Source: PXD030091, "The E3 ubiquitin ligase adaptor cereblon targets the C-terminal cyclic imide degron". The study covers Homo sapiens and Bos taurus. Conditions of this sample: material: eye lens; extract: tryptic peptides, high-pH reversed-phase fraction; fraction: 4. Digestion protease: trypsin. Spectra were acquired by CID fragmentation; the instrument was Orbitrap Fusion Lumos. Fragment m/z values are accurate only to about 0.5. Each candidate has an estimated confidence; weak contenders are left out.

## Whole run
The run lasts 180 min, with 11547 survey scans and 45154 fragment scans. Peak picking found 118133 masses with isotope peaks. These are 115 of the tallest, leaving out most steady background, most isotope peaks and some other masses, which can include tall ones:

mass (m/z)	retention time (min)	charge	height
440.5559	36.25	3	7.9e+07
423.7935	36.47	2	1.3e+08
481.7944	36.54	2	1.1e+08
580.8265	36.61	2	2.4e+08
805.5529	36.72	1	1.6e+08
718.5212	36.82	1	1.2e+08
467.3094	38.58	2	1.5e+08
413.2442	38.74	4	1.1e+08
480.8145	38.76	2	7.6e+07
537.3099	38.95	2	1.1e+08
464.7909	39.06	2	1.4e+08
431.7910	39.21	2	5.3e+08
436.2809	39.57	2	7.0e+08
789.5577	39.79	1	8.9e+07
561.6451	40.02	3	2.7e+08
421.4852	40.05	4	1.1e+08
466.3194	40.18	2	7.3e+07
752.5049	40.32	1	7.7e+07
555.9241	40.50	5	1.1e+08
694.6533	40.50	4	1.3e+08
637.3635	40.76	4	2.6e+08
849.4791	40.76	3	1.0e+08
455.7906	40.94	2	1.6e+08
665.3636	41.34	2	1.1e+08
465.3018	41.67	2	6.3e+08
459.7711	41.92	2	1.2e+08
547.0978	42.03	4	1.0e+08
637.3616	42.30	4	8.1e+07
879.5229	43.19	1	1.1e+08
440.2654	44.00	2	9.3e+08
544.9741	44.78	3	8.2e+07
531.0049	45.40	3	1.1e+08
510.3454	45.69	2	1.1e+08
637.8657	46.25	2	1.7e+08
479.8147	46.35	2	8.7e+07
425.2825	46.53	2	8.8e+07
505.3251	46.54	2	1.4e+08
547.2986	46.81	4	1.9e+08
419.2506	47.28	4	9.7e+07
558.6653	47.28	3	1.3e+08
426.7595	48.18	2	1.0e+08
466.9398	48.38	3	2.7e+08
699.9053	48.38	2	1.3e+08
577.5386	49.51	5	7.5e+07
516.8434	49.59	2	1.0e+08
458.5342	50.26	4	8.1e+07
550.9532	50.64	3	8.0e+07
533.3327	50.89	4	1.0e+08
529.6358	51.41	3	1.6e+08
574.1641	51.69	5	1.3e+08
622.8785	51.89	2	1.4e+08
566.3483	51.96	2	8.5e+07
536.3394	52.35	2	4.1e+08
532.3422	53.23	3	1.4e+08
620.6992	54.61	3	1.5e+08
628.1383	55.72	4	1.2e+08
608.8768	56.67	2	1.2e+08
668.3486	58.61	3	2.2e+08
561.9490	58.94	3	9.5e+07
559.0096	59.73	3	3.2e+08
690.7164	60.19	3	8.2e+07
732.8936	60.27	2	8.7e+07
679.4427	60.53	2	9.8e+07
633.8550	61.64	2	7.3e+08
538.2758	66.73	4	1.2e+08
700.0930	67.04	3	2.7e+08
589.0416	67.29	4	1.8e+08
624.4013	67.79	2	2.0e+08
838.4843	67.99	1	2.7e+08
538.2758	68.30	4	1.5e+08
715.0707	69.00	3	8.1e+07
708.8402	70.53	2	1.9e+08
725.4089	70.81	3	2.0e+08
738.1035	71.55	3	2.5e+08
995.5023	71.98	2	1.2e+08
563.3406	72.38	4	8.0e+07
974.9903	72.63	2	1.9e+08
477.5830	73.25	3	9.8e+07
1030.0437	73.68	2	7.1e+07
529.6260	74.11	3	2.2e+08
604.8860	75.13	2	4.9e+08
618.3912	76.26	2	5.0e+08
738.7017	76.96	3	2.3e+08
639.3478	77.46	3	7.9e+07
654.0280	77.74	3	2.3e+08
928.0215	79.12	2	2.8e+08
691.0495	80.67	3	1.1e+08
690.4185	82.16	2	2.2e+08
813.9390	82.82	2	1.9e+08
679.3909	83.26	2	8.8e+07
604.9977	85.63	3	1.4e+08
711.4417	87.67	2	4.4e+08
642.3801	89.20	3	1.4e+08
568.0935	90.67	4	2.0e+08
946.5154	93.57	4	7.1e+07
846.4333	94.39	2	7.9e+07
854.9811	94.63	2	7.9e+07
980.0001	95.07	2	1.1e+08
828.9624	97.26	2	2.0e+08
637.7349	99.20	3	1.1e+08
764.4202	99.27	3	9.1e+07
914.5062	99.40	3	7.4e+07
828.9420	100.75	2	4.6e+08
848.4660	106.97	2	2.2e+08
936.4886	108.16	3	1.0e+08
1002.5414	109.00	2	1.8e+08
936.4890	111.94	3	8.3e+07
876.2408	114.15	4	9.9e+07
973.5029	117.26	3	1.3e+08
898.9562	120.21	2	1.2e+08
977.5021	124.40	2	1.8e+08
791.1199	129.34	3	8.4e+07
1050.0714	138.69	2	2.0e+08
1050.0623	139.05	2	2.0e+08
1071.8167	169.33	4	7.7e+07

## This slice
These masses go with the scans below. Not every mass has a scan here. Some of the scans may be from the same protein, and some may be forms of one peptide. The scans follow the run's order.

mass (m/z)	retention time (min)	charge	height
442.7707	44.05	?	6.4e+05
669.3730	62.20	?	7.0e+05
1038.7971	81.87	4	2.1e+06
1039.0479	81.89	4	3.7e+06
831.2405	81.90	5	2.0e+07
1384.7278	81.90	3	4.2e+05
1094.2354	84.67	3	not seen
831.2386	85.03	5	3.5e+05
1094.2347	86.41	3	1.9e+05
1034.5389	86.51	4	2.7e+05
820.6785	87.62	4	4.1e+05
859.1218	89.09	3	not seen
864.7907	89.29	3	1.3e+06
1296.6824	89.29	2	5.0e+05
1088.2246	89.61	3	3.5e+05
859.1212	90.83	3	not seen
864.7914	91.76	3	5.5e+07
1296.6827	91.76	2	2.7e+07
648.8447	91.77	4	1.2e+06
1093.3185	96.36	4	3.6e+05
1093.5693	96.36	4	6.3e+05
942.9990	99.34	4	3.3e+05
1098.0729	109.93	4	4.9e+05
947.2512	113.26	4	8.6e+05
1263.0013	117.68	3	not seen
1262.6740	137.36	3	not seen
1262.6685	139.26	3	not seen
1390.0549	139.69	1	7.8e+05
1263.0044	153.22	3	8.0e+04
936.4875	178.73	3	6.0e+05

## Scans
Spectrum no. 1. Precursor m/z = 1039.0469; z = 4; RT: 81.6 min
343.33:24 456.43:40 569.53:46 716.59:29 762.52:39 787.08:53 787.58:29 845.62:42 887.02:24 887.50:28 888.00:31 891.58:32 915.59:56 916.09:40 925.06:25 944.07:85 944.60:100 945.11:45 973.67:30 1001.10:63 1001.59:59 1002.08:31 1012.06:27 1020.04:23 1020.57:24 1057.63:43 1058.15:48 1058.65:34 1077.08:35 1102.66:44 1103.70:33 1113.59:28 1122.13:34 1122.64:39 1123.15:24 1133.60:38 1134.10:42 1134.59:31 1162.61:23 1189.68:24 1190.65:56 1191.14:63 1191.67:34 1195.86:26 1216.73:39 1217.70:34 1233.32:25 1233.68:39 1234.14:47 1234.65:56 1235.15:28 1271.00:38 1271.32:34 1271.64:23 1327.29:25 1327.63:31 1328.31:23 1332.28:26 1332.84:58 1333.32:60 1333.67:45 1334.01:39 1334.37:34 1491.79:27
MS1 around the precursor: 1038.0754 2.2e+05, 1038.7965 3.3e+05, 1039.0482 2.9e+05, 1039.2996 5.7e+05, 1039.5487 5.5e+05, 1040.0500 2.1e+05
Top candidate: (tmt)-IIIFEQENFQGHSHELN(deam)GPC(cam)PNLK(tmt)ETGVEK(tmt) (confidence 60%); else (tmt)-IIIFEQEN(deam)FQGHSHELNGPC(cam)PNLK(tmt)ETGVEK(tmt) (confidence 10%); else (tmt)-IIIFEQENFQ(deam)GHSHELNGPC(cam)PNLK(tmt)ETGVEK(tmt) (confidence 5%)
Assignments under the best match:
* 762.52 = y5+
* 891.58 = y6+
* 1058.15 = y15++
* 1122.64 = y16++
* 1191.14 = y17++
* 1234.65 = y18++
* 1195.86 = y27+++
* 1233.68 = y28+++
* 1271.32 = y29+++
* 343.33 = b1+
* 456.43 = b2+
* 569.53 = b3+
* 716.59 = b4+
* 845.62 = b5+
* 973.67 = b6+
* 1102.66 = b7+
* 1216.73 = b8+
* 1491.79 = b10+
* 887.02 = b13++
* 1020.04 = b15++
* 1134.10 = b17++
* 1162.61 = b18++
* 1113.59 = y16-H2O++
* 1103.70 = b7+ 13C
* 1217.70 = b8+ 13C

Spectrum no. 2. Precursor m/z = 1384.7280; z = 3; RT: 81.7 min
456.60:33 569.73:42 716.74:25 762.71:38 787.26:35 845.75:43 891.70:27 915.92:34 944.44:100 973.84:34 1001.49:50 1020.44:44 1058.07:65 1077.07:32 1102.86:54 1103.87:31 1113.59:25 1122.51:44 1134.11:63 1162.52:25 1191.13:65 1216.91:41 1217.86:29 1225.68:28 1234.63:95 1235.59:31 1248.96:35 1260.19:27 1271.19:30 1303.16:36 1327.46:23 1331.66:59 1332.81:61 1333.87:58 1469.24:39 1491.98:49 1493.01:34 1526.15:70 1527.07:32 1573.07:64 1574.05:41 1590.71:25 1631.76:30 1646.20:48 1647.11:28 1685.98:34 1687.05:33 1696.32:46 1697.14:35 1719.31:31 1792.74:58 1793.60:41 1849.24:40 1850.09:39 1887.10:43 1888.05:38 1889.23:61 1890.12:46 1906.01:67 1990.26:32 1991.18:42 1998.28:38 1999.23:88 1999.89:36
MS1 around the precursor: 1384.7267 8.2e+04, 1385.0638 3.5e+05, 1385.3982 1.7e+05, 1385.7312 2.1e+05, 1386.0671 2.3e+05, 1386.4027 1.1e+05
Top candidate: (tmt)-IIIFEQENFQGHSHELNGPC(cam)PNLK(tmt)ETGVEK(tmt) (confidence 99%)
Assignments:
* 762.71 = y5+
* 891.70 = y6+
* 1248.96 = y7+
* 1573.07 = y10+
* 787.26 = y10++
* 1887.10 = y13+
* 1058.07 = y15++
* 1122.51 = y16++
* 1191.13 = y17++
* 1234.63 = y18++
* 1303.16 = y19++
* 1331.66 = y20++
* 1469.24 = y22++
* 1526.15 = y23++
* 1590.71 = y24++
* 1719.31 = y26++
* 1792.74 = y27++
* 1849.24 = y28++
* 456.60 = b2+
* 569.73 = b3+
* 716.74 = b4+
* 845.75 = b5+
* 973.84 = b6+
* 1102.86 = b7+
* 1216.91 = b8+
* 1491.98 = b10+
* 1685.98 = b12+
* 1020.44 = b15++
* 1162.52 = b18++
* 1631.76 = b24++
* 1696.32 = b25++
* 1889.23 = b29++
* 1113.59 = y16-H2O++ or y16-NH3++
* 1103.87 = b7+ 13C
* 1217.86 = b8+ 13C
* 1493.01 = b10+ 13C
* 1574.05 = y10+ 13C
* 1687.05 = b12+ 13C
* 1888.05 = y13+ 13C

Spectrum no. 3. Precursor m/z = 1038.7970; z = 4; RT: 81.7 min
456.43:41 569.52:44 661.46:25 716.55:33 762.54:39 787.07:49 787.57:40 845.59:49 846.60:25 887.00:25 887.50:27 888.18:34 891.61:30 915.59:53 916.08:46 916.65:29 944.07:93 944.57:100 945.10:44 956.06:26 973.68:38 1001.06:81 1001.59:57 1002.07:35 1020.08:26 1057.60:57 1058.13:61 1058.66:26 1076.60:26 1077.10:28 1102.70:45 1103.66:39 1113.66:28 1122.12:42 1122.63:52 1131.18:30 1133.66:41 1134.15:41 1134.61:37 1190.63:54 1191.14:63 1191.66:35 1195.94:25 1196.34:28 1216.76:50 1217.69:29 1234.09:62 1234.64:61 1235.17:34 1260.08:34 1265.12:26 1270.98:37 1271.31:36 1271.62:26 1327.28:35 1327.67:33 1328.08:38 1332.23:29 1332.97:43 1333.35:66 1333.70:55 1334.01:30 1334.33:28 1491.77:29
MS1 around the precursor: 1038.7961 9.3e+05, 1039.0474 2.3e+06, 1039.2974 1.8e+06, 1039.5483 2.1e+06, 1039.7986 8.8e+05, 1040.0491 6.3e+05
The same neutral mass as scan 2, at another charge and at about the same time. Recurring here: that scan's b7+, b8+, b10+, b15++, y5+, y6+, y15++ and y16++.
Top candidate: (tmt)-IIIFEQENFQGHSHELNGPC(cam)PNLK(tmt)ETGVEK(tmt) (confidence 99%)
Assignments:
* 661.46 = y4+
* 762.54 = y5+
* 891.61 = y6+
* 1057.60 = y15++
* 1122.12 = y16++
* 1190.63 = y17++
* 1234.09 = y18++
* 888.18 = y20+++
* 1270.98 = y29+++
* 456.43 = b2+
* 569.52 = b3+
* 716.55 = b4+
* 845.59 = b5+
* 973.68 = b6+
* 1102.70 = b7+
* 1216.76 = b8+
* 1491.77 = b10+
* 887.00 = b13++
* 1020.08 = b15++
* 1076.60 = b16++
* 1133.66 = b17++
* 846.60 = b5+ 13C
* 1103.66 = b7+ 13C
* 1217.69 = b8+ 13C

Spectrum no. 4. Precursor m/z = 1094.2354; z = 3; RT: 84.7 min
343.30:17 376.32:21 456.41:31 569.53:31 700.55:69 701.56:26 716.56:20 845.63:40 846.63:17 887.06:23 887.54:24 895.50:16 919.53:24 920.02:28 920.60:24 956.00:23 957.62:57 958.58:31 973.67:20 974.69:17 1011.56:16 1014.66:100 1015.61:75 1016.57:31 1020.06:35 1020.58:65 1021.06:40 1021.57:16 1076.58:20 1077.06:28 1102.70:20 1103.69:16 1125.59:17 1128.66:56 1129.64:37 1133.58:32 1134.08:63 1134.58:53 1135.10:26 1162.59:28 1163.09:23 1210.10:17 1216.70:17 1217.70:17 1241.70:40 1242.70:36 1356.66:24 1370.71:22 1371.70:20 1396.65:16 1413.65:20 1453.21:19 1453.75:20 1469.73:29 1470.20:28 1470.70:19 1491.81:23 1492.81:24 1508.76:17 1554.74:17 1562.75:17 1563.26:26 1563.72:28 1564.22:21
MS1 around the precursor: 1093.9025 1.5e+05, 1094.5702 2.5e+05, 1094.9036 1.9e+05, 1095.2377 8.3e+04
Compared with scan 3, this peptide measures about 871.47 Da lighter. Shared peaks include scan 3's b4+, b5+, b6+, b7+, b8+, b15++, b16++ and b17++.
Top candidate: (tmt)-IIIFEQENFQGHSHELN(deam)GPC(cam)PNLK(tmt) (confidence 85%)
Assignments:
* 376.32 = y1+
* 700.55 = y4+
* 957.62 = y6+
* 1014.66 = y7+
* 1129.64 = y8+
* 1242.70 = y9+
* 1508.76 = y11+
* 895.50 = y14++
* 1356.66 = y21++
* 1413.65 = y22++
* 1469.73 = y23++
* 343.30 = b1+
* 456.41 = b2+
* 569.53 = b3+
* 716.56 = b4+
* 845.63 = b5+
* 973.67 = b6+
* 1102.70 = b7+
* 1216.70 = b8+
* 1020.06 = b15++
* 1076.58 = b16++
* 1134.08 = b17++
* 1162.59 = b18++
* 1396.65 = b22++
* 1453.21 = b23++
* 1491.81 = b10+ or y11-NH3+
* 701.56 = y4+ 13C
* 846.63 = b5+ 13C
* 958.58 = y6+ 13C
* 1015.61 = y7+ 13C
* 1103.69 = b7+ 13C
* 1217.70 = b8+ 13C

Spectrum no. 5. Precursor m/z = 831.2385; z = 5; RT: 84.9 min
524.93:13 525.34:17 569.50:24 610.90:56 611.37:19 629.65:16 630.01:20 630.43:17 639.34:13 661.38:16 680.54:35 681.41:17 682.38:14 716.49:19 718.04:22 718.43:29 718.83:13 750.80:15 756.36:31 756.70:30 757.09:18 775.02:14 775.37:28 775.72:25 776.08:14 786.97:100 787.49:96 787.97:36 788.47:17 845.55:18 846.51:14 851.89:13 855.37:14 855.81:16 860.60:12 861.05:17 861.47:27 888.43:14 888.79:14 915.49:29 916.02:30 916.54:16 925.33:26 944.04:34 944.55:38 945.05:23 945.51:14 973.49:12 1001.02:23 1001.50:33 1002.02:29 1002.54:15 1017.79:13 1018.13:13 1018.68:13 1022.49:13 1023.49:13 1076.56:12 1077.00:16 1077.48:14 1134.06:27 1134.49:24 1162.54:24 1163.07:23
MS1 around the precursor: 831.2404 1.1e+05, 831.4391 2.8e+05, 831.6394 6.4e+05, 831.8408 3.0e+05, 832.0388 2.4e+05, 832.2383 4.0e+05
Same neutral mass as scan 3, at another charge, but 3 min later. The peaks in common include that scan's b3+, b4+, b5+, b6+, b16++ and y4+.
Top candidate: (tmt)-IIIFEQENFQGHSHELNGPC(cam)PNLK(tmt)ETGVEK(tmt) (confidence 90%)
Assignments:
* 661.38 = y4+
* 786.97 = y10++
* 944.04 = y13++
* 569.50 = b3+
* 716.49 = b4+
* 845.55 = b5+
* 973.49 = b6+
* 680.54 = b15+++
* 1076.56 = b16++
* 756.36 = b17+++

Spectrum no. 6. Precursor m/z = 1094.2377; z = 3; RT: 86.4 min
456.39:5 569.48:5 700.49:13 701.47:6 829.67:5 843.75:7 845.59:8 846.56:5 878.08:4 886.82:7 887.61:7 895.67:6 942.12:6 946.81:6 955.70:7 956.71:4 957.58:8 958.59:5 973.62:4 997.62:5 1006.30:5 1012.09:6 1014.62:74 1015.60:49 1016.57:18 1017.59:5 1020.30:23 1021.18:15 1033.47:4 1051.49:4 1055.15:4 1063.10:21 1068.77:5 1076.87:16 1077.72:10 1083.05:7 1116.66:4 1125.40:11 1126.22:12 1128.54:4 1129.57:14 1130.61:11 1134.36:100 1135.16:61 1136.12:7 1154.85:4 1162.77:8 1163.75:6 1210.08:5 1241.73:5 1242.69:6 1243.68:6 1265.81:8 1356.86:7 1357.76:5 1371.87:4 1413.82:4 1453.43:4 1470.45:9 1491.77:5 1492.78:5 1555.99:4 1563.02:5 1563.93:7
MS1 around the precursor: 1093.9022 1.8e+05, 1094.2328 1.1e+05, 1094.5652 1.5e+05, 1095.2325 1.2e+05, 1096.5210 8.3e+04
Same precursor as scan 4, but 2 min later. Shared peaks include that scan's b23++, y4+, y6+, y7+, y8+, y9+, y14++ and y21++.
Top candidate: (tmt)-IIIFEQENFQGHSHELN(deam)GPC(cam)PNLK(tmt) (confidence 85%)
Assignments:
* 700.49 = y4+
* 957.58 = y6+
* 1014.62 = y7+
* 1129.57 = y8+
* 1242.69 = y9+
* 1371.87 = y10+
* 895.67 = y14++
* 1356.86 = y21++
* 456.39 = b2+
* 569.48 = b3+
* 845.59 = b5+
* 973.62 = b6+
* 1020.30 = b15++
* 1076.87 = b16++
* 1134.36 = b17++
* 1162.77 = b18++
* 1453.43 = b23++
* 997.62 = y7-NH3+
* 1125.40 = b17-H2O++ or b17-NH3++
* 701.47 = y4+ 13C
* 846.56 = b5+ 13C
* 958.59 = y6+ 13C
* 1015.60 = y7+ 13C
* 1130.61 = y8+ 13C

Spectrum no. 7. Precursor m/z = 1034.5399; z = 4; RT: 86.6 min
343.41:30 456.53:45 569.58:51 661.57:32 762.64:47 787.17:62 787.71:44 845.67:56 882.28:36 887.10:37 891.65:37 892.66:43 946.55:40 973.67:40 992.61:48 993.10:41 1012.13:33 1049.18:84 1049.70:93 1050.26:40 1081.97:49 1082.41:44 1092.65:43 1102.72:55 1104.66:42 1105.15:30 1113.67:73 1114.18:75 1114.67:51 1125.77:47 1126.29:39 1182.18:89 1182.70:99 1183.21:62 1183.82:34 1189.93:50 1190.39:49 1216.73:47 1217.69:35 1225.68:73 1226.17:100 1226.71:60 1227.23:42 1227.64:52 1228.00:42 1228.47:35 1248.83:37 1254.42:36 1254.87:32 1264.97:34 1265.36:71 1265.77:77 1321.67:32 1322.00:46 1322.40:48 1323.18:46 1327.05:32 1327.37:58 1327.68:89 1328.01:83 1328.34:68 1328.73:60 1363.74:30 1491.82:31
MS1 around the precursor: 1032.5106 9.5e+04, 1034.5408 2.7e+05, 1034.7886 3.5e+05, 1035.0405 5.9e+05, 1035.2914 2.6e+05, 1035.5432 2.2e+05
Top candidate: (tmt)-IIIFEQENFQGHSHELN(-nh3)GPC(cam)PNLK(tmt)ETGVEK(tmt) (confidence 50%); else (tmt)-IIIFEQENFQGHSHELNGPC(cam)PN(-nh3)LK(tmt)ETGVEK(tmt) (confidence 20%)
Assignments under the best match:
* 661.57 = y4+
* 762.64 = y5+
* 891.65 = y6+
* 1248.83 = y7+
* 1049.18 = y15++
* 1113.67 = y16++
* 1182.18 = y17++
* 1225.68 = y18++
* 1189.93 = y27+++
* 1265.36 = y29+++
* 343.41 = b1+
* 456.53 = b2+
* 569.58 = b3+
* 845.67 = b5+
* 973.67 = b6+
* 1102.72 = b7+
* 1216.73 = b8+
* 1363.74 = b9+
* 1491.82 = b10+
* 887.10 = b13++
* 1217.69 = b8+ 13C

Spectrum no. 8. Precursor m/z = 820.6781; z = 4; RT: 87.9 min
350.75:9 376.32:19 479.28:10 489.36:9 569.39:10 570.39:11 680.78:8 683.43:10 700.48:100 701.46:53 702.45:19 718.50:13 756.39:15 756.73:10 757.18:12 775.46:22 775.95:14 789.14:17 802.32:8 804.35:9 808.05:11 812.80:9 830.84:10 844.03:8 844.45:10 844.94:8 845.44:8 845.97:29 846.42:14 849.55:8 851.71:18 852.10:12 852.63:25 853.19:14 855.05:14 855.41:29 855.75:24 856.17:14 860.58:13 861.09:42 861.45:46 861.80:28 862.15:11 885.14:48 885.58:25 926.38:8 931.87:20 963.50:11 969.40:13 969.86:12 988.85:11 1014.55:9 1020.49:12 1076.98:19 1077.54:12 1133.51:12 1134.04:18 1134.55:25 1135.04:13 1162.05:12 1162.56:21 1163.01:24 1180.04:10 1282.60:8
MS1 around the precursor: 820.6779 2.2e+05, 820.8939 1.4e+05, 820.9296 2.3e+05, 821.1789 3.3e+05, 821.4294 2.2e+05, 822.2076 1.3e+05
Relative to scan 4, the neutral mass is about 1.00 Da lighter. Shared peaks include that scan's b3+, b16++, y1+, y4+ and y7+.
Top candidate: (tmt)-IIIFEQENFQGHSHELNGPC(cam)PNLK(tmt) (confidence 90%)
Assignments:
* 376.32 = y1+
* 489.36 = y2+
* 700.48 = y4+
* 860.58 = y5+
* 1014.55 = y7+
* 1282.60 = y20++
* 855.75 = y20+++
* 569.39 = b3+
* 680.78 = b15+++
* 1076.98 = b16++
* 1133.51 = b17++
* 1162.05 = b18++
* 861.09 = b20+++
* 701.46 = y4+ 13C

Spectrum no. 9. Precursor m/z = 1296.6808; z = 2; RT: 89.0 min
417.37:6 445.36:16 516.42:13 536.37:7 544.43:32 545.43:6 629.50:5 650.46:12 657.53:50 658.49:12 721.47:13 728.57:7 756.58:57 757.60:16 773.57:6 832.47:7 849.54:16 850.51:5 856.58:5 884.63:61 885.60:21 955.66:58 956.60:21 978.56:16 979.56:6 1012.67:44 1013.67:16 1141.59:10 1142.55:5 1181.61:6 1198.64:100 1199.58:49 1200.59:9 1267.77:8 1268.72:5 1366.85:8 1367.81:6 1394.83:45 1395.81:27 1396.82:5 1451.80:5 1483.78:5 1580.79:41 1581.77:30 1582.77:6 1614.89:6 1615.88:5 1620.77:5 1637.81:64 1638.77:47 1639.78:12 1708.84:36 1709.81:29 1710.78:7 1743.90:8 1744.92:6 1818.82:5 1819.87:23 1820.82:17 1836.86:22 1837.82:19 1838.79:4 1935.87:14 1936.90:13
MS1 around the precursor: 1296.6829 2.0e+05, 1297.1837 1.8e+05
Top candidate: (tmt)-AGSVLVQAGPWVGYEQANC(cam)K(tmt) (confidence 99%)
Assignments:
* 536.37 = y2+
* 650.46 = y3+
* 721.47 = y4+
* 849.54 = y5+
* 978.56 = y6+
* 1141.59 = y7+
* 1198.64 = y8+
* 1483.78 = y10+
* 1580.79 = y11+
* 1637.81 = y12+
* 1708.84 = y13+
* 1836.86 = y14+
* 1935.87 = y15+
* 445.36 = b3+
* 544.43 = b4+
* 657.53 = b5+
* 756.58 = b6+
* 884.63 = b7+
* 955.66 = b8+
* 1012.67 = b9+
* 1394.83 = b12+
* 1451.80 = b13+
* 1614.89 = b14+
* 1743.90 = b15+
* 832.47 = y5-NH3+
* 1181.61 = y8-NH3+
* 1620.77 = y12-NH3+
* 1818.82 = y14-H2O+
* 1819.87 = y14-NH3+
* 417.37 = a3+
* 516.42 = a4+
* 629.50 = a5+
* 728.57 = a6+
* 856.58 = a7+
* 1267.77 = a11+
* 1366.85 = a12+
* 545.43 = b4+ 13C
* 658.49 = b5+ 13C
* 757.60 = b6+ 13C
* 850.51 = y5+ 13C
* 885.60 = b7+ 13C
* 956.60 = b8+ 13C
* 979.56 = y6+ 13C
* 1013.67 = b9+ 13C
* 1142.55 = y7+ 13C
* 1199.58 = y8+ 13C
* 1395.81 = b12+ 13C
* 1581.77 = y11+ 13C
* 1615.88 = b14+ 13C
* 1638.77 = y12+ 13C
* 1709.81 = y13+ 13C
* 1744.92 = b15+ 13C
* 1820.82 = y14-NH3+ 13C
* 1837.82 = y14+ 13C
* 1936.90 = y15+ 13C

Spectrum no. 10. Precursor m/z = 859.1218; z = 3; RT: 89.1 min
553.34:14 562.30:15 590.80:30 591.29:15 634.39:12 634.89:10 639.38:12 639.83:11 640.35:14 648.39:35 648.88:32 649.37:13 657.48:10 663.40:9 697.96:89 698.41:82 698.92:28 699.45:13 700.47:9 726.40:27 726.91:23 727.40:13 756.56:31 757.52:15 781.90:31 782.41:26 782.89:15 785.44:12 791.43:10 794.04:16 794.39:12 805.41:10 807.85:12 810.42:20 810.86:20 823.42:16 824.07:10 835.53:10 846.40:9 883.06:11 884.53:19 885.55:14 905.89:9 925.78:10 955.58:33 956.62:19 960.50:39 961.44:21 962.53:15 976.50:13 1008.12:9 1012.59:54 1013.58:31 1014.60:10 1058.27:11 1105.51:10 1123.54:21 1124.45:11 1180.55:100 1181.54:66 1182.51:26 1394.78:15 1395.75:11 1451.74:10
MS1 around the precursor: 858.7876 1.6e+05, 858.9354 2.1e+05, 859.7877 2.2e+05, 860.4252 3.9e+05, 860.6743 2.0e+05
Top candidate: (tmt)-AGSVLVQAGPWVGYEQAN(-nh3)C(cam)K(tmt) (confidence 25%); else (tmt)-AGSVLVQAGPWVGYEQ(-nh3)ANC(cam)K(tmt) (confidence 15%)
Assignments under the best match:
* 961.44 = y6+
* 1181.54 = y8+
* 591.29 = y8++
* 782.41 = y11++
* 810.86 = y12++
* 846.40 = y13++
* 657.48 = b5+
* 756.56 = b6+
* 884.53 = b7+
* 955.58 = b8+
* 1012.59 = b9+
* 648.39 = b11++
* 1394.78 = b12+
* 697.96 = b12++
* 1451.74 = b13+
* 726.40 = b13++
* 807.85 = b14++
* 639.38 = b5-H2O+ or b11-H2O++
* 757.52 = b6+ 13C
* 885.55 = b7+ 13C
* 956.62 = b8+ 13C
* 962.53 = y6+ 13C
* 1013.58 = b9+ 13C
* 1182.51 = y8+ 13C
* 1395.75 = b12+ 13C

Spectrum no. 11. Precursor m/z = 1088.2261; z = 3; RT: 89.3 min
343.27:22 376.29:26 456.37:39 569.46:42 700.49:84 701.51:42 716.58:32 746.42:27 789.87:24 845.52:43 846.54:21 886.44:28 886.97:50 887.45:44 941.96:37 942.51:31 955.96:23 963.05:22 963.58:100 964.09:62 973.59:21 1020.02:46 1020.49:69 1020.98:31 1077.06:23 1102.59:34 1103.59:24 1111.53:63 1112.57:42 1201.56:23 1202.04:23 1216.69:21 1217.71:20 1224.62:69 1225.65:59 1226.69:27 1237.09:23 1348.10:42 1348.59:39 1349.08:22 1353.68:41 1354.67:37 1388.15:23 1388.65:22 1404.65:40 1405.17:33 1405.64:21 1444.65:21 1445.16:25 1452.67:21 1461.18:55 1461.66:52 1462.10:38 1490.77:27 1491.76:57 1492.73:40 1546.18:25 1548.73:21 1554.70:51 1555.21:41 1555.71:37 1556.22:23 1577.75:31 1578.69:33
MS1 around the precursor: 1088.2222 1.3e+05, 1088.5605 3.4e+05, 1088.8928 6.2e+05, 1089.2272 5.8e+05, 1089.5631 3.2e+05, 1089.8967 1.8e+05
Compared with scan 8, the neutral mass is about 17.03 Da lighter. The peaks in common include that scan's b3+, y1+ and y4+.
Top candidate: (tmt)-IIIFEQENFQGHSHELN(-nh3)GPC(cam)PNLK(tmt) (confidence 70%)
Assignments:
* 376.29 = y1+
* 700.49 = y4+
* 1111.53 = y8+
* 1224.62 = y9+
* 1353.68 = y10+
* 1490.77 = y11+
* 1577.75 = y12+
* 789.87 = y12++
* 886.44 = y14++
* 1348.10 = y21++
* 1404.65 = y22++
* 1461.18 = y23++
* 343.27 = b1+
* 456.37 = b2+
* 569.46 = b3+
* 716.58 = b4+
* 845.52 = b5+
* 973.59 = b6+
* 1102.59 = b7+
* 1216.69 = b8+
* 1491.76 = b10+
* 1548.73 = b11+
* 955.96 = b14++
* 1020.49 = b15++
* 1202.04 = b19++
* 1388.15 = b22++
* 1444.65 = b23++
* 887.45 = b13++ or b21+++
* 701.51 = y4+ 13C
* 846.54 = b5+ 13C
* 1103.59 = b7+ 13C
* 1112.57 = y8+ 13C
* 1225.65 = y9+ 13C
* 1354.67 = y10+ 13C
* 1492.73 = b10+ 13C
* 1578.69 = y12+ 13C

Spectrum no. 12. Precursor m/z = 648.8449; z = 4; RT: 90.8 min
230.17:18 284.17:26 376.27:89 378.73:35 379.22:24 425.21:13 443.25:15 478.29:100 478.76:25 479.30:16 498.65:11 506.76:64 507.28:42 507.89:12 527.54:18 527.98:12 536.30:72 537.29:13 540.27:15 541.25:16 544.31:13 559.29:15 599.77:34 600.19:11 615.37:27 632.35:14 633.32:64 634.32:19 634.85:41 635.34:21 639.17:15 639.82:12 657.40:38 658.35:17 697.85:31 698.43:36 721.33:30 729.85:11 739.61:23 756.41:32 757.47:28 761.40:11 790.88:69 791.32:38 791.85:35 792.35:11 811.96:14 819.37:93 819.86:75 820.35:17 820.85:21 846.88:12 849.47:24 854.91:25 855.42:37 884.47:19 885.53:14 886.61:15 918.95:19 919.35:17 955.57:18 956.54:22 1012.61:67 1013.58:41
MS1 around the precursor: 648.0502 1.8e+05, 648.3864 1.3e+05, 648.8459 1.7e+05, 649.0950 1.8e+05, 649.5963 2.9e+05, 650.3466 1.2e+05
Same neutral mass as scan 9, in a different charge state, but 2 min later. Shared peaks include that scan's b5+, b6+, b7+, b8+, b9+, y2+, y4+ and y5+.
Top candidate: (tmt)-AGSVLVQAGPWVGYEQANC(cam)K(tmt) (confidence 99%)
Assignments:
* 376.27 = y1+
* 536.30 = y2+
* 721.33 = y4+
* 849.47 = y5+
* 425.21 = y5++
* 599.77 = y8++
* 790.88 = y11++
* 819.37 = y12++
* 855.42 = y13++
* 918.95 = y14++
* 544.31 = b4+
* 657.40 = b5+
* 756.41 = b6+
* 884.47 = b7+
* 955.57 = b8+
* 1012.61 = b9+
* 697.85 = b12++
* 632.35 = y3-H2O+
* 537.29 = y2+ 13C
* 658.35 = b5+ 13C
* 1013.58 = b9+ 13C

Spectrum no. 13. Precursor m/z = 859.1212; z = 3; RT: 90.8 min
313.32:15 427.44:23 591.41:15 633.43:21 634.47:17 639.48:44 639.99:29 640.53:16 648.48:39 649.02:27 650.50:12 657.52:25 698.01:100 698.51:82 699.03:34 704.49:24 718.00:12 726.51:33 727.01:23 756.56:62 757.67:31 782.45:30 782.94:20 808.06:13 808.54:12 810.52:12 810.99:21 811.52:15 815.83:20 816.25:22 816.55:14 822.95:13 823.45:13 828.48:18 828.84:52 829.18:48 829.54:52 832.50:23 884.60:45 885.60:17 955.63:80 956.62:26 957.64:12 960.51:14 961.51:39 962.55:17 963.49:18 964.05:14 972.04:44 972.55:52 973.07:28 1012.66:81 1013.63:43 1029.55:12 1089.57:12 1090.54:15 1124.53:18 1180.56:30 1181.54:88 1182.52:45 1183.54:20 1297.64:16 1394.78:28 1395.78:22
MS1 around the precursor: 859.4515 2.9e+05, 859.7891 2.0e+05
Top candidate: unknown

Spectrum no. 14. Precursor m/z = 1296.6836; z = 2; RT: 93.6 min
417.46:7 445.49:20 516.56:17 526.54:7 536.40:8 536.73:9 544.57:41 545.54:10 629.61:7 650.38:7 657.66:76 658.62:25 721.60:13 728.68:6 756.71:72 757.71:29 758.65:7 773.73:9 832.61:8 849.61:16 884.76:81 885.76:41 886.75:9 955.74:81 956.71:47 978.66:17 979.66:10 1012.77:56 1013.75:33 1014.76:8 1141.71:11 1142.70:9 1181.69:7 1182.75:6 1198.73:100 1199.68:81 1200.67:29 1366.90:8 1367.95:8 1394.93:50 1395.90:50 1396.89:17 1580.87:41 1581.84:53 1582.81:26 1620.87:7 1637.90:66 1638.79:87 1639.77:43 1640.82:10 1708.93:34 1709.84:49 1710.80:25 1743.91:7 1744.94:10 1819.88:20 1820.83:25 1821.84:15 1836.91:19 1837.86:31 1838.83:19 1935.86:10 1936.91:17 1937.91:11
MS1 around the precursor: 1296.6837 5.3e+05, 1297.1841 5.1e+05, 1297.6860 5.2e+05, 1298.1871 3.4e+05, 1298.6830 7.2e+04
Same neutral mass as scan 12, in a different charge state, but 3 min later. Shared peaks include scan 12's b5+, b6+, b7+, b8+, b9+, y2+, y4+ and y5+.
Top candidate: (tmt)-AGSVLVQAGPWVGYEQANC(cam)K(tmt) (confidence 99%)
Assignments:
* 536.40 = y2+
* 650.38 = y3+
* 721.60 = y4+
* 849.61 = y5+
* 978.66 = y6+
* 1141.71 = y7+
* 1198.73 = y8+
* 1580.87 = y11+
* 1637.90 = y12+
* 1708.93 = y13+
* 1836.91 = y14+
* 445.49 = b3+
* 544.57 = b4+
* 657.66 = b5+
* 756.71 = b6+
* 884.76 = b7+
* 955.74 = b8+
* 1012.77 = b9+
* 1394.93 = b12+
* 1743.91 = b15+
* 832.61 = y5-NH3+
* 1181.69 = y8-NH3+
* 1620.87 = y12-NH3+
* 526.54 = b4-H2O+
* 417.46 = a3+
* 516.56 = a4+
* 629.61 = a5+
* 728.68 = a6+
* 1366.90 = a12+
* 545.54 = b4+ 13C
* 658.62 = b5+ 13C
* 757.71 = b6+ 13C
* 885.76 = b7+ 13C
* 956.71 = b8+ 13C
* 979.66 = y6+ 13C
* 1013.75 = b9+ 13C
* 1142.70 = y7+ 13C
* 1182.75 = y8-NH3+ 13C
* 1199.68 = y8+ 13C
* 1395.90 = b12+ 13C

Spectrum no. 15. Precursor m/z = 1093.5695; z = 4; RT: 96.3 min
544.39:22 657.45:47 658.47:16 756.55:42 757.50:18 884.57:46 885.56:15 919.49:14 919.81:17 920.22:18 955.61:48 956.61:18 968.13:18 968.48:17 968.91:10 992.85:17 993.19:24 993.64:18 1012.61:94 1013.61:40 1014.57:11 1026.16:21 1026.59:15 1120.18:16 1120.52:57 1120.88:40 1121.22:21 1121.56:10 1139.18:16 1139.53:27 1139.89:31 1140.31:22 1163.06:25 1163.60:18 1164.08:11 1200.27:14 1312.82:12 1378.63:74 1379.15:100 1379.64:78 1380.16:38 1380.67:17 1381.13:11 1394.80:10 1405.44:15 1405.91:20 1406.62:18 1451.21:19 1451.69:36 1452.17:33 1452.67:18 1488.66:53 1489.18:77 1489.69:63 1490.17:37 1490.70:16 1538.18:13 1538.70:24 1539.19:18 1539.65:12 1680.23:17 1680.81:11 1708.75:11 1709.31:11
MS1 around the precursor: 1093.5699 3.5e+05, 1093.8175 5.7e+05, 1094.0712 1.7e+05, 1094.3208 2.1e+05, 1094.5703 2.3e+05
Top candidate: (tmt)-AGSVLVQAGPWVGYEQANC(cam)K(tmt)GEQ(-nh3)FVFEK(tmt)GEYPR (confidence 20%); else (tmt)-AGSVLVQAGPWVGYEQAN(-nh3)C(cam)K(tmt)GEQFVFEK(tmt)GEYPR (confidence 10%); else (tmt)-AGSVLVQAGPWVGYEQ(-nh3)ANC(cam)K(tmt)GEQFVFEK(tmt)GEYPR (confidence 5%)
Assignments under the best match:
* 1379.15 = y19++
* 1489.18 = y21++
* 993.19 = y21+++
* 1538.70 = y22++
* 1680.23 = y24++
* 1120.88 = y24+++
* 1709.31 = y25++
* 1139.89 = y25+++
* 1163.60 = y26+++
* 544.39 = b4+
* 657.45 = b5+
* 756.55 = b6+
* 884.57 = b7+
* 955.61 = b8+
* 1012.61 = b9+
* 1394.80 = b12+
* 658.47 = b5+ 13C
* 757.50 = b6+ 13C
* 885.56 = b7+ 13C
* 956.61 = b8+ 13C
* 1013.61 = b9+ 13C

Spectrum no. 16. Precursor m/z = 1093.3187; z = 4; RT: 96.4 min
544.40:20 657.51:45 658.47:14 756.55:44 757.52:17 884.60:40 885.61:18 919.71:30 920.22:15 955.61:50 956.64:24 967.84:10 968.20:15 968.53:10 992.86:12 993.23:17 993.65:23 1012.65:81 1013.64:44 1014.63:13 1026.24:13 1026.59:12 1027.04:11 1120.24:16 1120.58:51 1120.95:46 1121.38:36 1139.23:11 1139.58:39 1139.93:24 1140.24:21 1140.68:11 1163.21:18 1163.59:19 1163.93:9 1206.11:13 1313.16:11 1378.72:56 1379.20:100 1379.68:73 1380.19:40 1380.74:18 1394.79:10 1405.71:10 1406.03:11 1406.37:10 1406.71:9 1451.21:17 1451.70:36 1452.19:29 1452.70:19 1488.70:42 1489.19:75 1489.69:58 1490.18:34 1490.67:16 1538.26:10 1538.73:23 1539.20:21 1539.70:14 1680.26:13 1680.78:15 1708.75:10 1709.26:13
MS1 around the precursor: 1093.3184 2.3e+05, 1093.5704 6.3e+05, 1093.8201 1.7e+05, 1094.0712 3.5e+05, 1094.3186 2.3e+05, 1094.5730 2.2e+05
Top candidate: (tmt)-AGSVLVQAGPWVGYEQANC(cam)K(tmt)GEQFVFEK(tmt)GE(-h2o)YPR (confidence 15%); else (tmt)-AGSVLVQAGPWVGYEQANC(cam)K(tmt)GEQFVFE(-h2o)K(tmt)GEYPR (confidence 15%)
Assignments under the best match:
* 1378.72 = y19++
* 919.71 = y19+++
* 1489.19 = y21++
* 1538.73 = y22++
* 1026.24 = y22+++
* 1680.26 = y24++
* 1120.58 = y24+++
* 1708.75 = y25++
* 1139.58 = y25+++
* 1163.21 = y26+++
* 544.40 = b4+
* 657.51 = b5+
* 756.55 = b6+
* 884.60 = b7+
* 955.61 = b8+
* 1012.65 = b9+
* 1394.79 = b12+
* 658.47 = b5+ 13C
* 757.52 = b6+ 13C
* 885.61 = b7+ 13C
* 956.64 = b8+ 13C
* 1013.64 = b9+ 13C

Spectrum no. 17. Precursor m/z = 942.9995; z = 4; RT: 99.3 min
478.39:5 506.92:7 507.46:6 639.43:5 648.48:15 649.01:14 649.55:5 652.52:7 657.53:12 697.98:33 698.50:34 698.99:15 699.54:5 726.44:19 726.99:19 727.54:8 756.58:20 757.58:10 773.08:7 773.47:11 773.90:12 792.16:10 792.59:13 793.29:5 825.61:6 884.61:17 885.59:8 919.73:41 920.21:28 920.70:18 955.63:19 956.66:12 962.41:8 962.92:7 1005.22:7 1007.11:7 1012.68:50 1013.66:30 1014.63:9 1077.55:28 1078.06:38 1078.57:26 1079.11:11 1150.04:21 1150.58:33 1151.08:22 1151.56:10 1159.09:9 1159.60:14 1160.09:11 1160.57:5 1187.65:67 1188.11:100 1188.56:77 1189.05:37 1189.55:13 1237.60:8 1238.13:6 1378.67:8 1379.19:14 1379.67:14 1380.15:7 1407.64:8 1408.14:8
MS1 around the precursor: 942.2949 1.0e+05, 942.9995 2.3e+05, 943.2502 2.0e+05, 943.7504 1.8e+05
Top candidate: (tmt)-AGSVLVQAGPWVGYEQAN(-nh3)C(cam)K(tmt)GEQFVFEK(tmt) (confidence 15%); else (tmt)-AGSVLVQAGPWVGYEQ(-nh3)ANC(cam)K(tmt)GEQFVFEK(tmt) (confidence 10%); else (tmt)-AGSVLVQAGPWVGYEQANC(cam)K(tmt)GEQ(-nh3)FVFEK(tmt) (confidence 10%)
Assignments under the best match:
* 652.52 = y3+
* 1078.06 = y14++
* 1159.60 = y15++
* 1188.11 = y16++
* 792.59 = y16+++
* 1237.60 = y17++
* 825.61 = y17+++
* 1379.19 = y19++
* 920.21 = y19+++
* 1407.64 = y20++
* 657.53 = b5+
* 756.58 = b6+
* 884.61 = b7+
* 955.63 = b8+
* 478.39 = b8++
* 1012.68 = b9+
* 506.92 = b9++
* 697.98 = b12++
* 639.43 = b5-H2O+
* 757.58 = b6+ 13C
* 885.59 = b7+ 13C
* 956.66 = b8+ 13C
* 1013.66 = b9+ 13C

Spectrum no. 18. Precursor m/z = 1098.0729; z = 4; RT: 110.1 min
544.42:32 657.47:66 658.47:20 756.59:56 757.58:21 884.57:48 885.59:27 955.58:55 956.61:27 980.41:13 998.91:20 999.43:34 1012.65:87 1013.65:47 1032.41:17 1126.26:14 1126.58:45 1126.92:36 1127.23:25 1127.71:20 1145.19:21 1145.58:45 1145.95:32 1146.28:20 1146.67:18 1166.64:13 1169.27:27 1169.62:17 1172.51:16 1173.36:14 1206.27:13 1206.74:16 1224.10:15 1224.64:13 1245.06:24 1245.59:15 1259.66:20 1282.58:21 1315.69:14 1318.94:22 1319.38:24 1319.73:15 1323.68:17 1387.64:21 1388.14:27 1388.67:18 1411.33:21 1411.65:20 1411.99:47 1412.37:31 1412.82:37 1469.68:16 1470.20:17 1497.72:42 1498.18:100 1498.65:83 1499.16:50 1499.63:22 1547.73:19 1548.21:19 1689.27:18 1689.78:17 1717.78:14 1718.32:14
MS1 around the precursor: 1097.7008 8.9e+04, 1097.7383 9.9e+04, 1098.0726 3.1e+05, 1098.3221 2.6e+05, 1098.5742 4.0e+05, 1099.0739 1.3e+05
Against scan 14, this peptide measures about 1796.91 Da heavier. Recurring here: scan 14's b4+, b5+, b6+, b7+, b8+ and b9+.
Top candidate: (tmt)-AGSVLVQAGPWVGYEQAN(deam)C(cam)K(tmt)GEQFVFEK(tmt)GEYPR (confidence 75%); else (tmt)-AGSVLVQAGPWVGYEQANC(cam)K(tmt)GEQ(deam)FVFEK(tmt)GEYPR (confidence 15%)
Assignments under the best match:
* 1166.64 = y15++
* 1224.10 = y16++
* 1259.66 = y17++
* 1323.68 = y18++
* 1388.14 = y19++
* 1470.20 = y20++
* 980.41 = y20+++
* 1498.18 = y21++
* 999.43 = y21+++
* 1547.73 = y22++
* 1032.41 = y22+++
* 1689.27 = y24++
* 1126.58 = y24+++
* 1717.78 = y25++
* 1145.58 = y25+++
* 1169.62 = y26+++
* 1245.06 = y28+++
* 544.42 = b4+
* 657.47 = b5+
* 756.59 = b6+
* 884.57 = b7+
* 955.58 = b8+
* 1012.65 = b9+
* 1319.38 = b30+++
* 658.47 = b5+ 13C
* 757.58 = b6+ 13C
* 885.59 = b7+ 13C
* 956.61 = b8+ 13C
* 1013.65 = b9+ 13C

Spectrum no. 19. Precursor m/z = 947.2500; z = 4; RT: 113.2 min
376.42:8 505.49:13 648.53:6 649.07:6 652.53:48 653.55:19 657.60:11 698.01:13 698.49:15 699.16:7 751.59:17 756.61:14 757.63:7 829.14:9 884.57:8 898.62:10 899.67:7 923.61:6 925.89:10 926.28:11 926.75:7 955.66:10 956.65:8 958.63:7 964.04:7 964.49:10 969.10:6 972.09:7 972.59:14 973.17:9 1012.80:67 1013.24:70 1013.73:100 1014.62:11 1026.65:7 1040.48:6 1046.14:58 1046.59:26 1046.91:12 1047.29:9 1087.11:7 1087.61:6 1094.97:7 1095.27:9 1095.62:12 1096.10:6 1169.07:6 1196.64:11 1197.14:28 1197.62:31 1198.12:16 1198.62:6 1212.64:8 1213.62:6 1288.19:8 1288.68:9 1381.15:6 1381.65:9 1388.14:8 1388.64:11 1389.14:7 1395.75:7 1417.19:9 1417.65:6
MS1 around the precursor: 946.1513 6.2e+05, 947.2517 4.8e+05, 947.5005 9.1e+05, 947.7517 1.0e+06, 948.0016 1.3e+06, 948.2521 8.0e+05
Compared with scan 14, the neutral mass is about 1193.62 Da heavier. Recurring here: that scan's b5+, b6+, b7+, b8+ and b9+.
Top candidate: (tmt)-AGSVLVQAGPWVGYEQANC(cam)K(tmt)GEQFVFEK(tmt) (confidence 90%)
Assignments:
* 376.42 = y1+
* 505.49 = y2+
* 652.53 = y3+
* 751.59 = y4+
* 898.62 = y5+
* 1026.65 = y6+
* 1212.64 = y8+
* 1196.64 = y16++
* 1388.14 = y19++
* 925.89 = y19+++
* 657.60 = b5+
* 756.61 = b6+
* 884.57 = b7+
* 955.66 = b8+
* 1012.80 = b9+
* 698.01 = b12++
* 972.09 = b17++
* 653.55 = y3+ 13C
* 757.63 = b6+ 13C
* 899.67 = y5+ 13C
* 1213.62 = y8+ 13C

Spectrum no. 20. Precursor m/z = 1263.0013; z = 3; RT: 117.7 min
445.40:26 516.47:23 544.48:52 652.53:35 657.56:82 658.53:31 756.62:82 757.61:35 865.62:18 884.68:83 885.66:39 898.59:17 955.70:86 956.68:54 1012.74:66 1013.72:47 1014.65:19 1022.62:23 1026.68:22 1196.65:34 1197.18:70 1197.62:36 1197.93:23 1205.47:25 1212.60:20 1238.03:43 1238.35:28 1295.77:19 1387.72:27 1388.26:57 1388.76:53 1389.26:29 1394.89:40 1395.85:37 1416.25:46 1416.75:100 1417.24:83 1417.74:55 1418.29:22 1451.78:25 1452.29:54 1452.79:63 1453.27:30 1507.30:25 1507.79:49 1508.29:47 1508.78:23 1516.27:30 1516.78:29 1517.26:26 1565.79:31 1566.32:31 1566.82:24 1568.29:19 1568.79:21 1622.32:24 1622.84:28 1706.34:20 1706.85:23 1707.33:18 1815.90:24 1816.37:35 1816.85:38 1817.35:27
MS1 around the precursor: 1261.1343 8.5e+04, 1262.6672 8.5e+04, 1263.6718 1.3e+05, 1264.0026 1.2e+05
Relative to scan 19, the neutral mass is about 1.01 Da heavier. The peaks in common include that scan's b6+, b7+, b8+, b9+, y3+, y5+, y6+ and y19++.
Top candidate: (tmt)-AGSVLVQAGPWVGYEQAN(deam)C(cam)K(tmt)GEQFVFEK(tmt) (confidence 55%); else (tmt)-AGSVLVQAGPWVGYEQ(deam)ANC(cam)K(tmt)GEQFVFEK(tmt) (confidence 40%)
Assignments under the best match:
* 652.53 = y3+
* 898.59 = y5+
* 1026.68 = y6+
* 865.62 = y10++
* 1022.62 = y13++
* 1197.18 = y16++
* 1388.26 = y19++
* 1416.75 = y20++
* 1452.29 = y21++
* 1516.27 = y22++
* 1565.79 = y23++
* 1622.32 = y24++
* 445.40 = b3+
* 544.48 = b4+
* 657.56 = b5+
* 756.62 = b6+
* 884.68 = b7+
* 955.70 = b8+
* 1012.74 = b9+
* 1295.77 = b11+
* 1394.89 = b12+
* 1568.79 = b25++
* 516.47 = a4+
* 658.53 = b5+ 13C
* 757.61 = b6+ 13C
* 885.66 = b7+ 13C
* 956.68 = b8+ 13C
* 1013.72 = b9+ 13C
* 1395.85 = b12+ 13C

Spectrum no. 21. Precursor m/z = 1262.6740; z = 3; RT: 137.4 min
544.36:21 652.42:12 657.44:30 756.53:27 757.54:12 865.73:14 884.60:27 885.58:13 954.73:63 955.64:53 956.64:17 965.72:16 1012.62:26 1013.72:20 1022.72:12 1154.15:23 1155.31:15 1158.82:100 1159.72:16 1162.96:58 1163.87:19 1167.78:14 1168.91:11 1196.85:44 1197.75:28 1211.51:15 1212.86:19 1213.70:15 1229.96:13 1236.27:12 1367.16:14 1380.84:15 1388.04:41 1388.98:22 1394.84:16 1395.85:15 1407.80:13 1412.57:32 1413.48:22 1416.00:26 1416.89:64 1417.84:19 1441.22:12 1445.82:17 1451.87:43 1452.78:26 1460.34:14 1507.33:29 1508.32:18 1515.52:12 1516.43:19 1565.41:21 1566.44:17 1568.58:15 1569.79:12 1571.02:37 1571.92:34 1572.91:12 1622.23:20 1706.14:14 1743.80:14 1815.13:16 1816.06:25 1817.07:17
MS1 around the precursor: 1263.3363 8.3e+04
The same neutral mass as scan 19, at another charge, but 24 min later. Shared peaks include that scan's b5+, b6+, b7+, b9+, y3+, y16++ and y19++.
Top candidate: (tmt)-AGSVLVQAGPWVGYEQANC(cam)K(tmt)GEQFVFEK(tmt) (confidence 90%)
Assignments:
* 652.42 = y3+
* 865.73 = y10++
* 1196.85 = y16++
* 1388.04 = y19++
* 1565.41 = y23++
* 1622.23 = y24++
* 1162.96 = y27+++
* 544.36 = b4+
* 657.44 = b5+
* 756.53 = b6+
* 884.60 = b7+
* 1012.62 = b9+
* 1394.84 = b12+
* 1380.84 = b22++
* 1451.87 = b13+ or y21++
* 1706.14 = b27++ or y26-H2O++
* 757.54 = b6+ 13C
* 885.58 = b7+ 13C
* 1013.72 = b9+ 13C
* 1395.85 = b12+ 13C

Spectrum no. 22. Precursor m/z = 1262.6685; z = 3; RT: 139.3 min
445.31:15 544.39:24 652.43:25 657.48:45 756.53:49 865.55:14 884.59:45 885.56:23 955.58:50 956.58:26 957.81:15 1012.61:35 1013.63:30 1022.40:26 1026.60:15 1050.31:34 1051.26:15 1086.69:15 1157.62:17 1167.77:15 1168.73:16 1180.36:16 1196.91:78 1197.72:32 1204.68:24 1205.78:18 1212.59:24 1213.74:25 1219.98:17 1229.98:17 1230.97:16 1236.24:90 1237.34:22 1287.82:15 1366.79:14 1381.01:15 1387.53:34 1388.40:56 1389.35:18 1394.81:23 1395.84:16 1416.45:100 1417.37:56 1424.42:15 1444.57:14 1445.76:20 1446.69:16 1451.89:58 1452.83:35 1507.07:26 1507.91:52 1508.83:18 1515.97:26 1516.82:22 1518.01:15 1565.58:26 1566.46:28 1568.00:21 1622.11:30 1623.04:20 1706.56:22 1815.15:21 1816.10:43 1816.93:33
Same neutral mass as scan 19, at another charge, but 26 min later. The peaks in common include scan 19's b6+, b7+, b8+, b9+, y3+, y6+, y8+ and y16++.
Top candidate: (tmt)-AGSVLVQAGPWVGYEQANC(cam)K(tmt)GEQFVFEK(tmt) (confidence 99%)
Assignments:
* 652.43 = y3+
* 1026.60 = y6+
* 1212.59 = y8+
* 865.55 = y10++
* 1086.69 = y14++
* 1196.91 = y16++
* 1387.53 = y19++
* 1416.45 = y20++
* 1515.97 = y22++
* 1565.58 = y23++
* 1622.11 = y24++
* 445.31 = b3+
* 544.39 = b4+
* 657.48 = b5+
* 756.53 = b6+
* 884.59 = b7+
* 955.58 = b8+
* 1012.61 = b9+
* 1394.81 = b12+
* 1287.82 = b20++
* 1381.01 = b22++
* 1568.00 = b25++
* 1451.89 = b13+ or y21++
* 885.56 = b7+ 13C
* 956.58 = b8+ 13C
* 1395.84 = b12+ 13C

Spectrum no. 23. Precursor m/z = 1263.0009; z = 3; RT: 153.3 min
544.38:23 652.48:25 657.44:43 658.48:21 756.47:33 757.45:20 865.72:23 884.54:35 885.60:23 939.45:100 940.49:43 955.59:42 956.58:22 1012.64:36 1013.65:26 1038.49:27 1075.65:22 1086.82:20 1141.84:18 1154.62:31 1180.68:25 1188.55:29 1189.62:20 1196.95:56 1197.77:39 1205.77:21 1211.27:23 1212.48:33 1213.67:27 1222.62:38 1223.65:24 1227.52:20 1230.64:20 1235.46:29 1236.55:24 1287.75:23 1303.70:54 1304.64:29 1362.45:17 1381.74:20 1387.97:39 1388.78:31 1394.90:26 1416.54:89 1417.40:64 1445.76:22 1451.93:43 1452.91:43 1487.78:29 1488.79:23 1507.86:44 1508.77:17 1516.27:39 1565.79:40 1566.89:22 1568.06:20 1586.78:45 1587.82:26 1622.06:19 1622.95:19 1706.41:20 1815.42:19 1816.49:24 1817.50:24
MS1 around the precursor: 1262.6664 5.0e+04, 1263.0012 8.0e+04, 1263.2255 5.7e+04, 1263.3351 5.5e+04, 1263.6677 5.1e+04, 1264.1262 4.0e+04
Compared with scan 21, this peptide measures about 0.98 Da heavier. Shared peaks include scan 21's b6+, b7+, b9+, b12+, y3+, y16++, y19++ and y23++.
Top candidate: (tmt)-AGSVLVQAGPWVGYEQANC(cam)K(tmt)GEQ(deam)FVFEK(tmt) (confidence 50%); else (tmt)-AGSVLVQAGPWVGYEQAN(deam)C(cam)K(tmt)GEQFVFEK(tmt) (confidence 15%); else (tmt)-AGSVLVQAGPWVGYEQ(deam)ANC(cam)K(tmt)GEQFVFEK(tmt) (confidence 10%); else (tmt)-AGSVLVQAGPWVGYEQANC(cam)K(tmt)GEQFVFEK(tmt) via the M+1 peak (confidence 10%)
Assignments under the best match:
* 652.48 = y3+
* 1213.67 = y8+
* 1196.95 = y16++
* 1387.97 = y19++
* 1416.54 = y20++
* 1516.27 = y22++
* 1565.79 = y23++
* 544.38 = b4+
* 657.44 = b5+
* 756.47 = b6+
* 884.54 = b7+
* 955.59 = b8+
* 1012.64 = b9+
* 1394.90 = b12+
* 1451.93 = b13+
* 1287.75 = b20++
* 1706.41 = b27++ or y26-H2O++
* 658.48 = b5+ 13C
* 757.45 = b6+ 13C
* 885.60 = b7+ 13C
* 956.58 = b8+ 13C
* 1013.65 = b9+ 13C

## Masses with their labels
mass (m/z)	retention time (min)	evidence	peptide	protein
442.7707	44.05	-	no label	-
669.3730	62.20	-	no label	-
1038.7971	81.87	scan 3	(tmt)-IIIFEQENFQGHSHELNGPC(cam)PNLK(tmt)ETGVEK(tmt)	CRYBB2
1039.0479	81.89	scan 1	(tmt)-IIIFEQENFQGHSHELN(deam)GPC(cam)PNLK(tmt)ETGVEK(tmt) (uncertain)	CRYBB2, if the peptide is right
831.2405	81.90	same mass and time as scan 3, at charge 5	(tmt)-IIIFEQENFQGHSHELNGPC(cam)PNLK(tmt)ETGVEK(tmt)	CRYBB2
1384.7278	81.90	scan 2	(tmt)-IIIFEQENFQGHSHELNGPC(cam)PNLK(tmt)ETGVEK(tmt)	CRYBB2
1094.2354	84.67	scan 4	(tmt)-IIIFEQENFQGHSHELN(deam)GPC(cam)PNLK(tmt)	CRYBB2
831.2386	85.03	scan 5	(tmt)-IIIFEQENFQGHSHELNGPC(cam)PNLK(tmt)ETGVEK(tmt)	CRYBB2
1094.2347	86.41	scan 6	(tmt)-IIIFEQENFQGHSHELN(deam)GPC(cam)PNLK(tmt)	CRYBB2
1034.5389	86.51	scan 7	(tmt)-IIIFEQENFQGHSHELN(-nh3)GPC(cam)PNLK(tmt)ETGVEK(tmt) (only a guess)	CRYBB2, if the peptide is right
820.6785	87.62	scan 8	(tmt)-IIIFEQENFQGHSHELNGPC(cam)PNLK(tmt)	CRYBB2
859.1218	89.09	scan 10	(tmt)-AGSVLVQAGPWVGYEQAN(-nh3)C(cam)K(tmt) (only a guess)	CRYBB2, if the peptide is right
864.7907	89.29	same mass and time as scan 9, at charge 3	(tmt)-AGSVLVQAGPWVGYEQANC(cam)K(tmt)	CRYBB2
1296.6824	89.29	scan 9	(tmt)-AGSVLVQAGPWVGYEQANC(cam)K(tmt)	CRYBB2
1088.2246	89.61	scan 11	(tmt)-IIIFEQENFQGHSHELN(-nh3)GPC(cam)PNLK(tmt) (uncertain)	CRYBB2, if the peptide is right
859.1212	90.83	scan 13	no label	-
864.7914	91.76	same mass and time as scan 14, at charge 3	(tmt)-AGSVLVQAGPWVGYEQANC(cam)K(tmt)	CRYBB2
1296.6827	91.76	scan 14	(tmt)-AGSVLVQAGPWVGYEQANC(cam)K(tmt)	CRYBB2
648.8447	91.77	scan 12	(tmt)-AGSVLVQAGPWVGYEQANC(cam)K(tmt)	CRYBB2
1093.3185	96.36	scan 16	(tmt)-AGSVLVQAGPWVGYEQANC(cam)K(tmt)GEQFVFEK(tmt)GE(-h2o)YPR (only a guess)	CRYBB2, if the peptide is right
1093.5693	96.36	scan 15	(tmt)-AGSVLVQAGPWVGYEQANC(cam)K(tmt)GEQ(-nh3)FVFEK(tmt)GEYPR (only a guess)	CRYBB2, if the peptide is right
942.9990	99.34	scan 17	(tmt)-AGSVLVQAGPWVGYEQAN(-nh3)C(cam)K(tmt)GEQFVFEK(tmt) (only a guess)	CRYBB2, if the peptide is right
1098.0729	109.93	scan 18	(tmt)-AGSVLVQAGPWVGYEQAN(deam)C(cam)K(tmt)GEQFVFEK(tmt)GEYPR (site uncertain)	CRYBB2
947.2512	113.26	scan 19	(tmt)-AGSVLVQAGPWVGYEQANC(cam)K(tmt)GEQFVFEK(tmt)	CRYBB2
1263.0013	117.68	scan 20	(tmt)-AGSVLVQAGPWVGYEQAN(deam)C(cam)K(tmt)GEQFVFEK(tmt) (site uncertain)	CRYBB2
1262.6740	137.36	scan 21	(tmt)-AGSVLVQAGPWVGYEQANC(cam)K(tmt)GEQFVFEK(tmt)	CRYBB2
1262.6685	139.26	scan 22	(tmt)-AGSVLVQAGPWVGYEQANC(cam)K(tmt)GEQFVFEK(tmt)	CRYBB2
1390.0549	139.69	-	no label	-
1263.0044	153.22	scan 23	(tmt)-AGSVLVQAGPWVGYEQANC(cam)K(tmt)GEQ(deam)FVFEK(tmt) (uncertain)	CRYBB2, if the peptide is right
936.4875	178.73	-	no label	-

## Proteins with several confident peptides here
- Scans 2, 3, 4, 5, 6, 8, 9, 12, 14, 18, 19, 20, 21 and 22: 5 peptides of Beta-crystallin B2 (CRYBB2, P02522). These scans cover residues 19-81 of its 205 residues. Scans 1, 7, 10, 11, 15, 16, 17 and 23 may belong here too.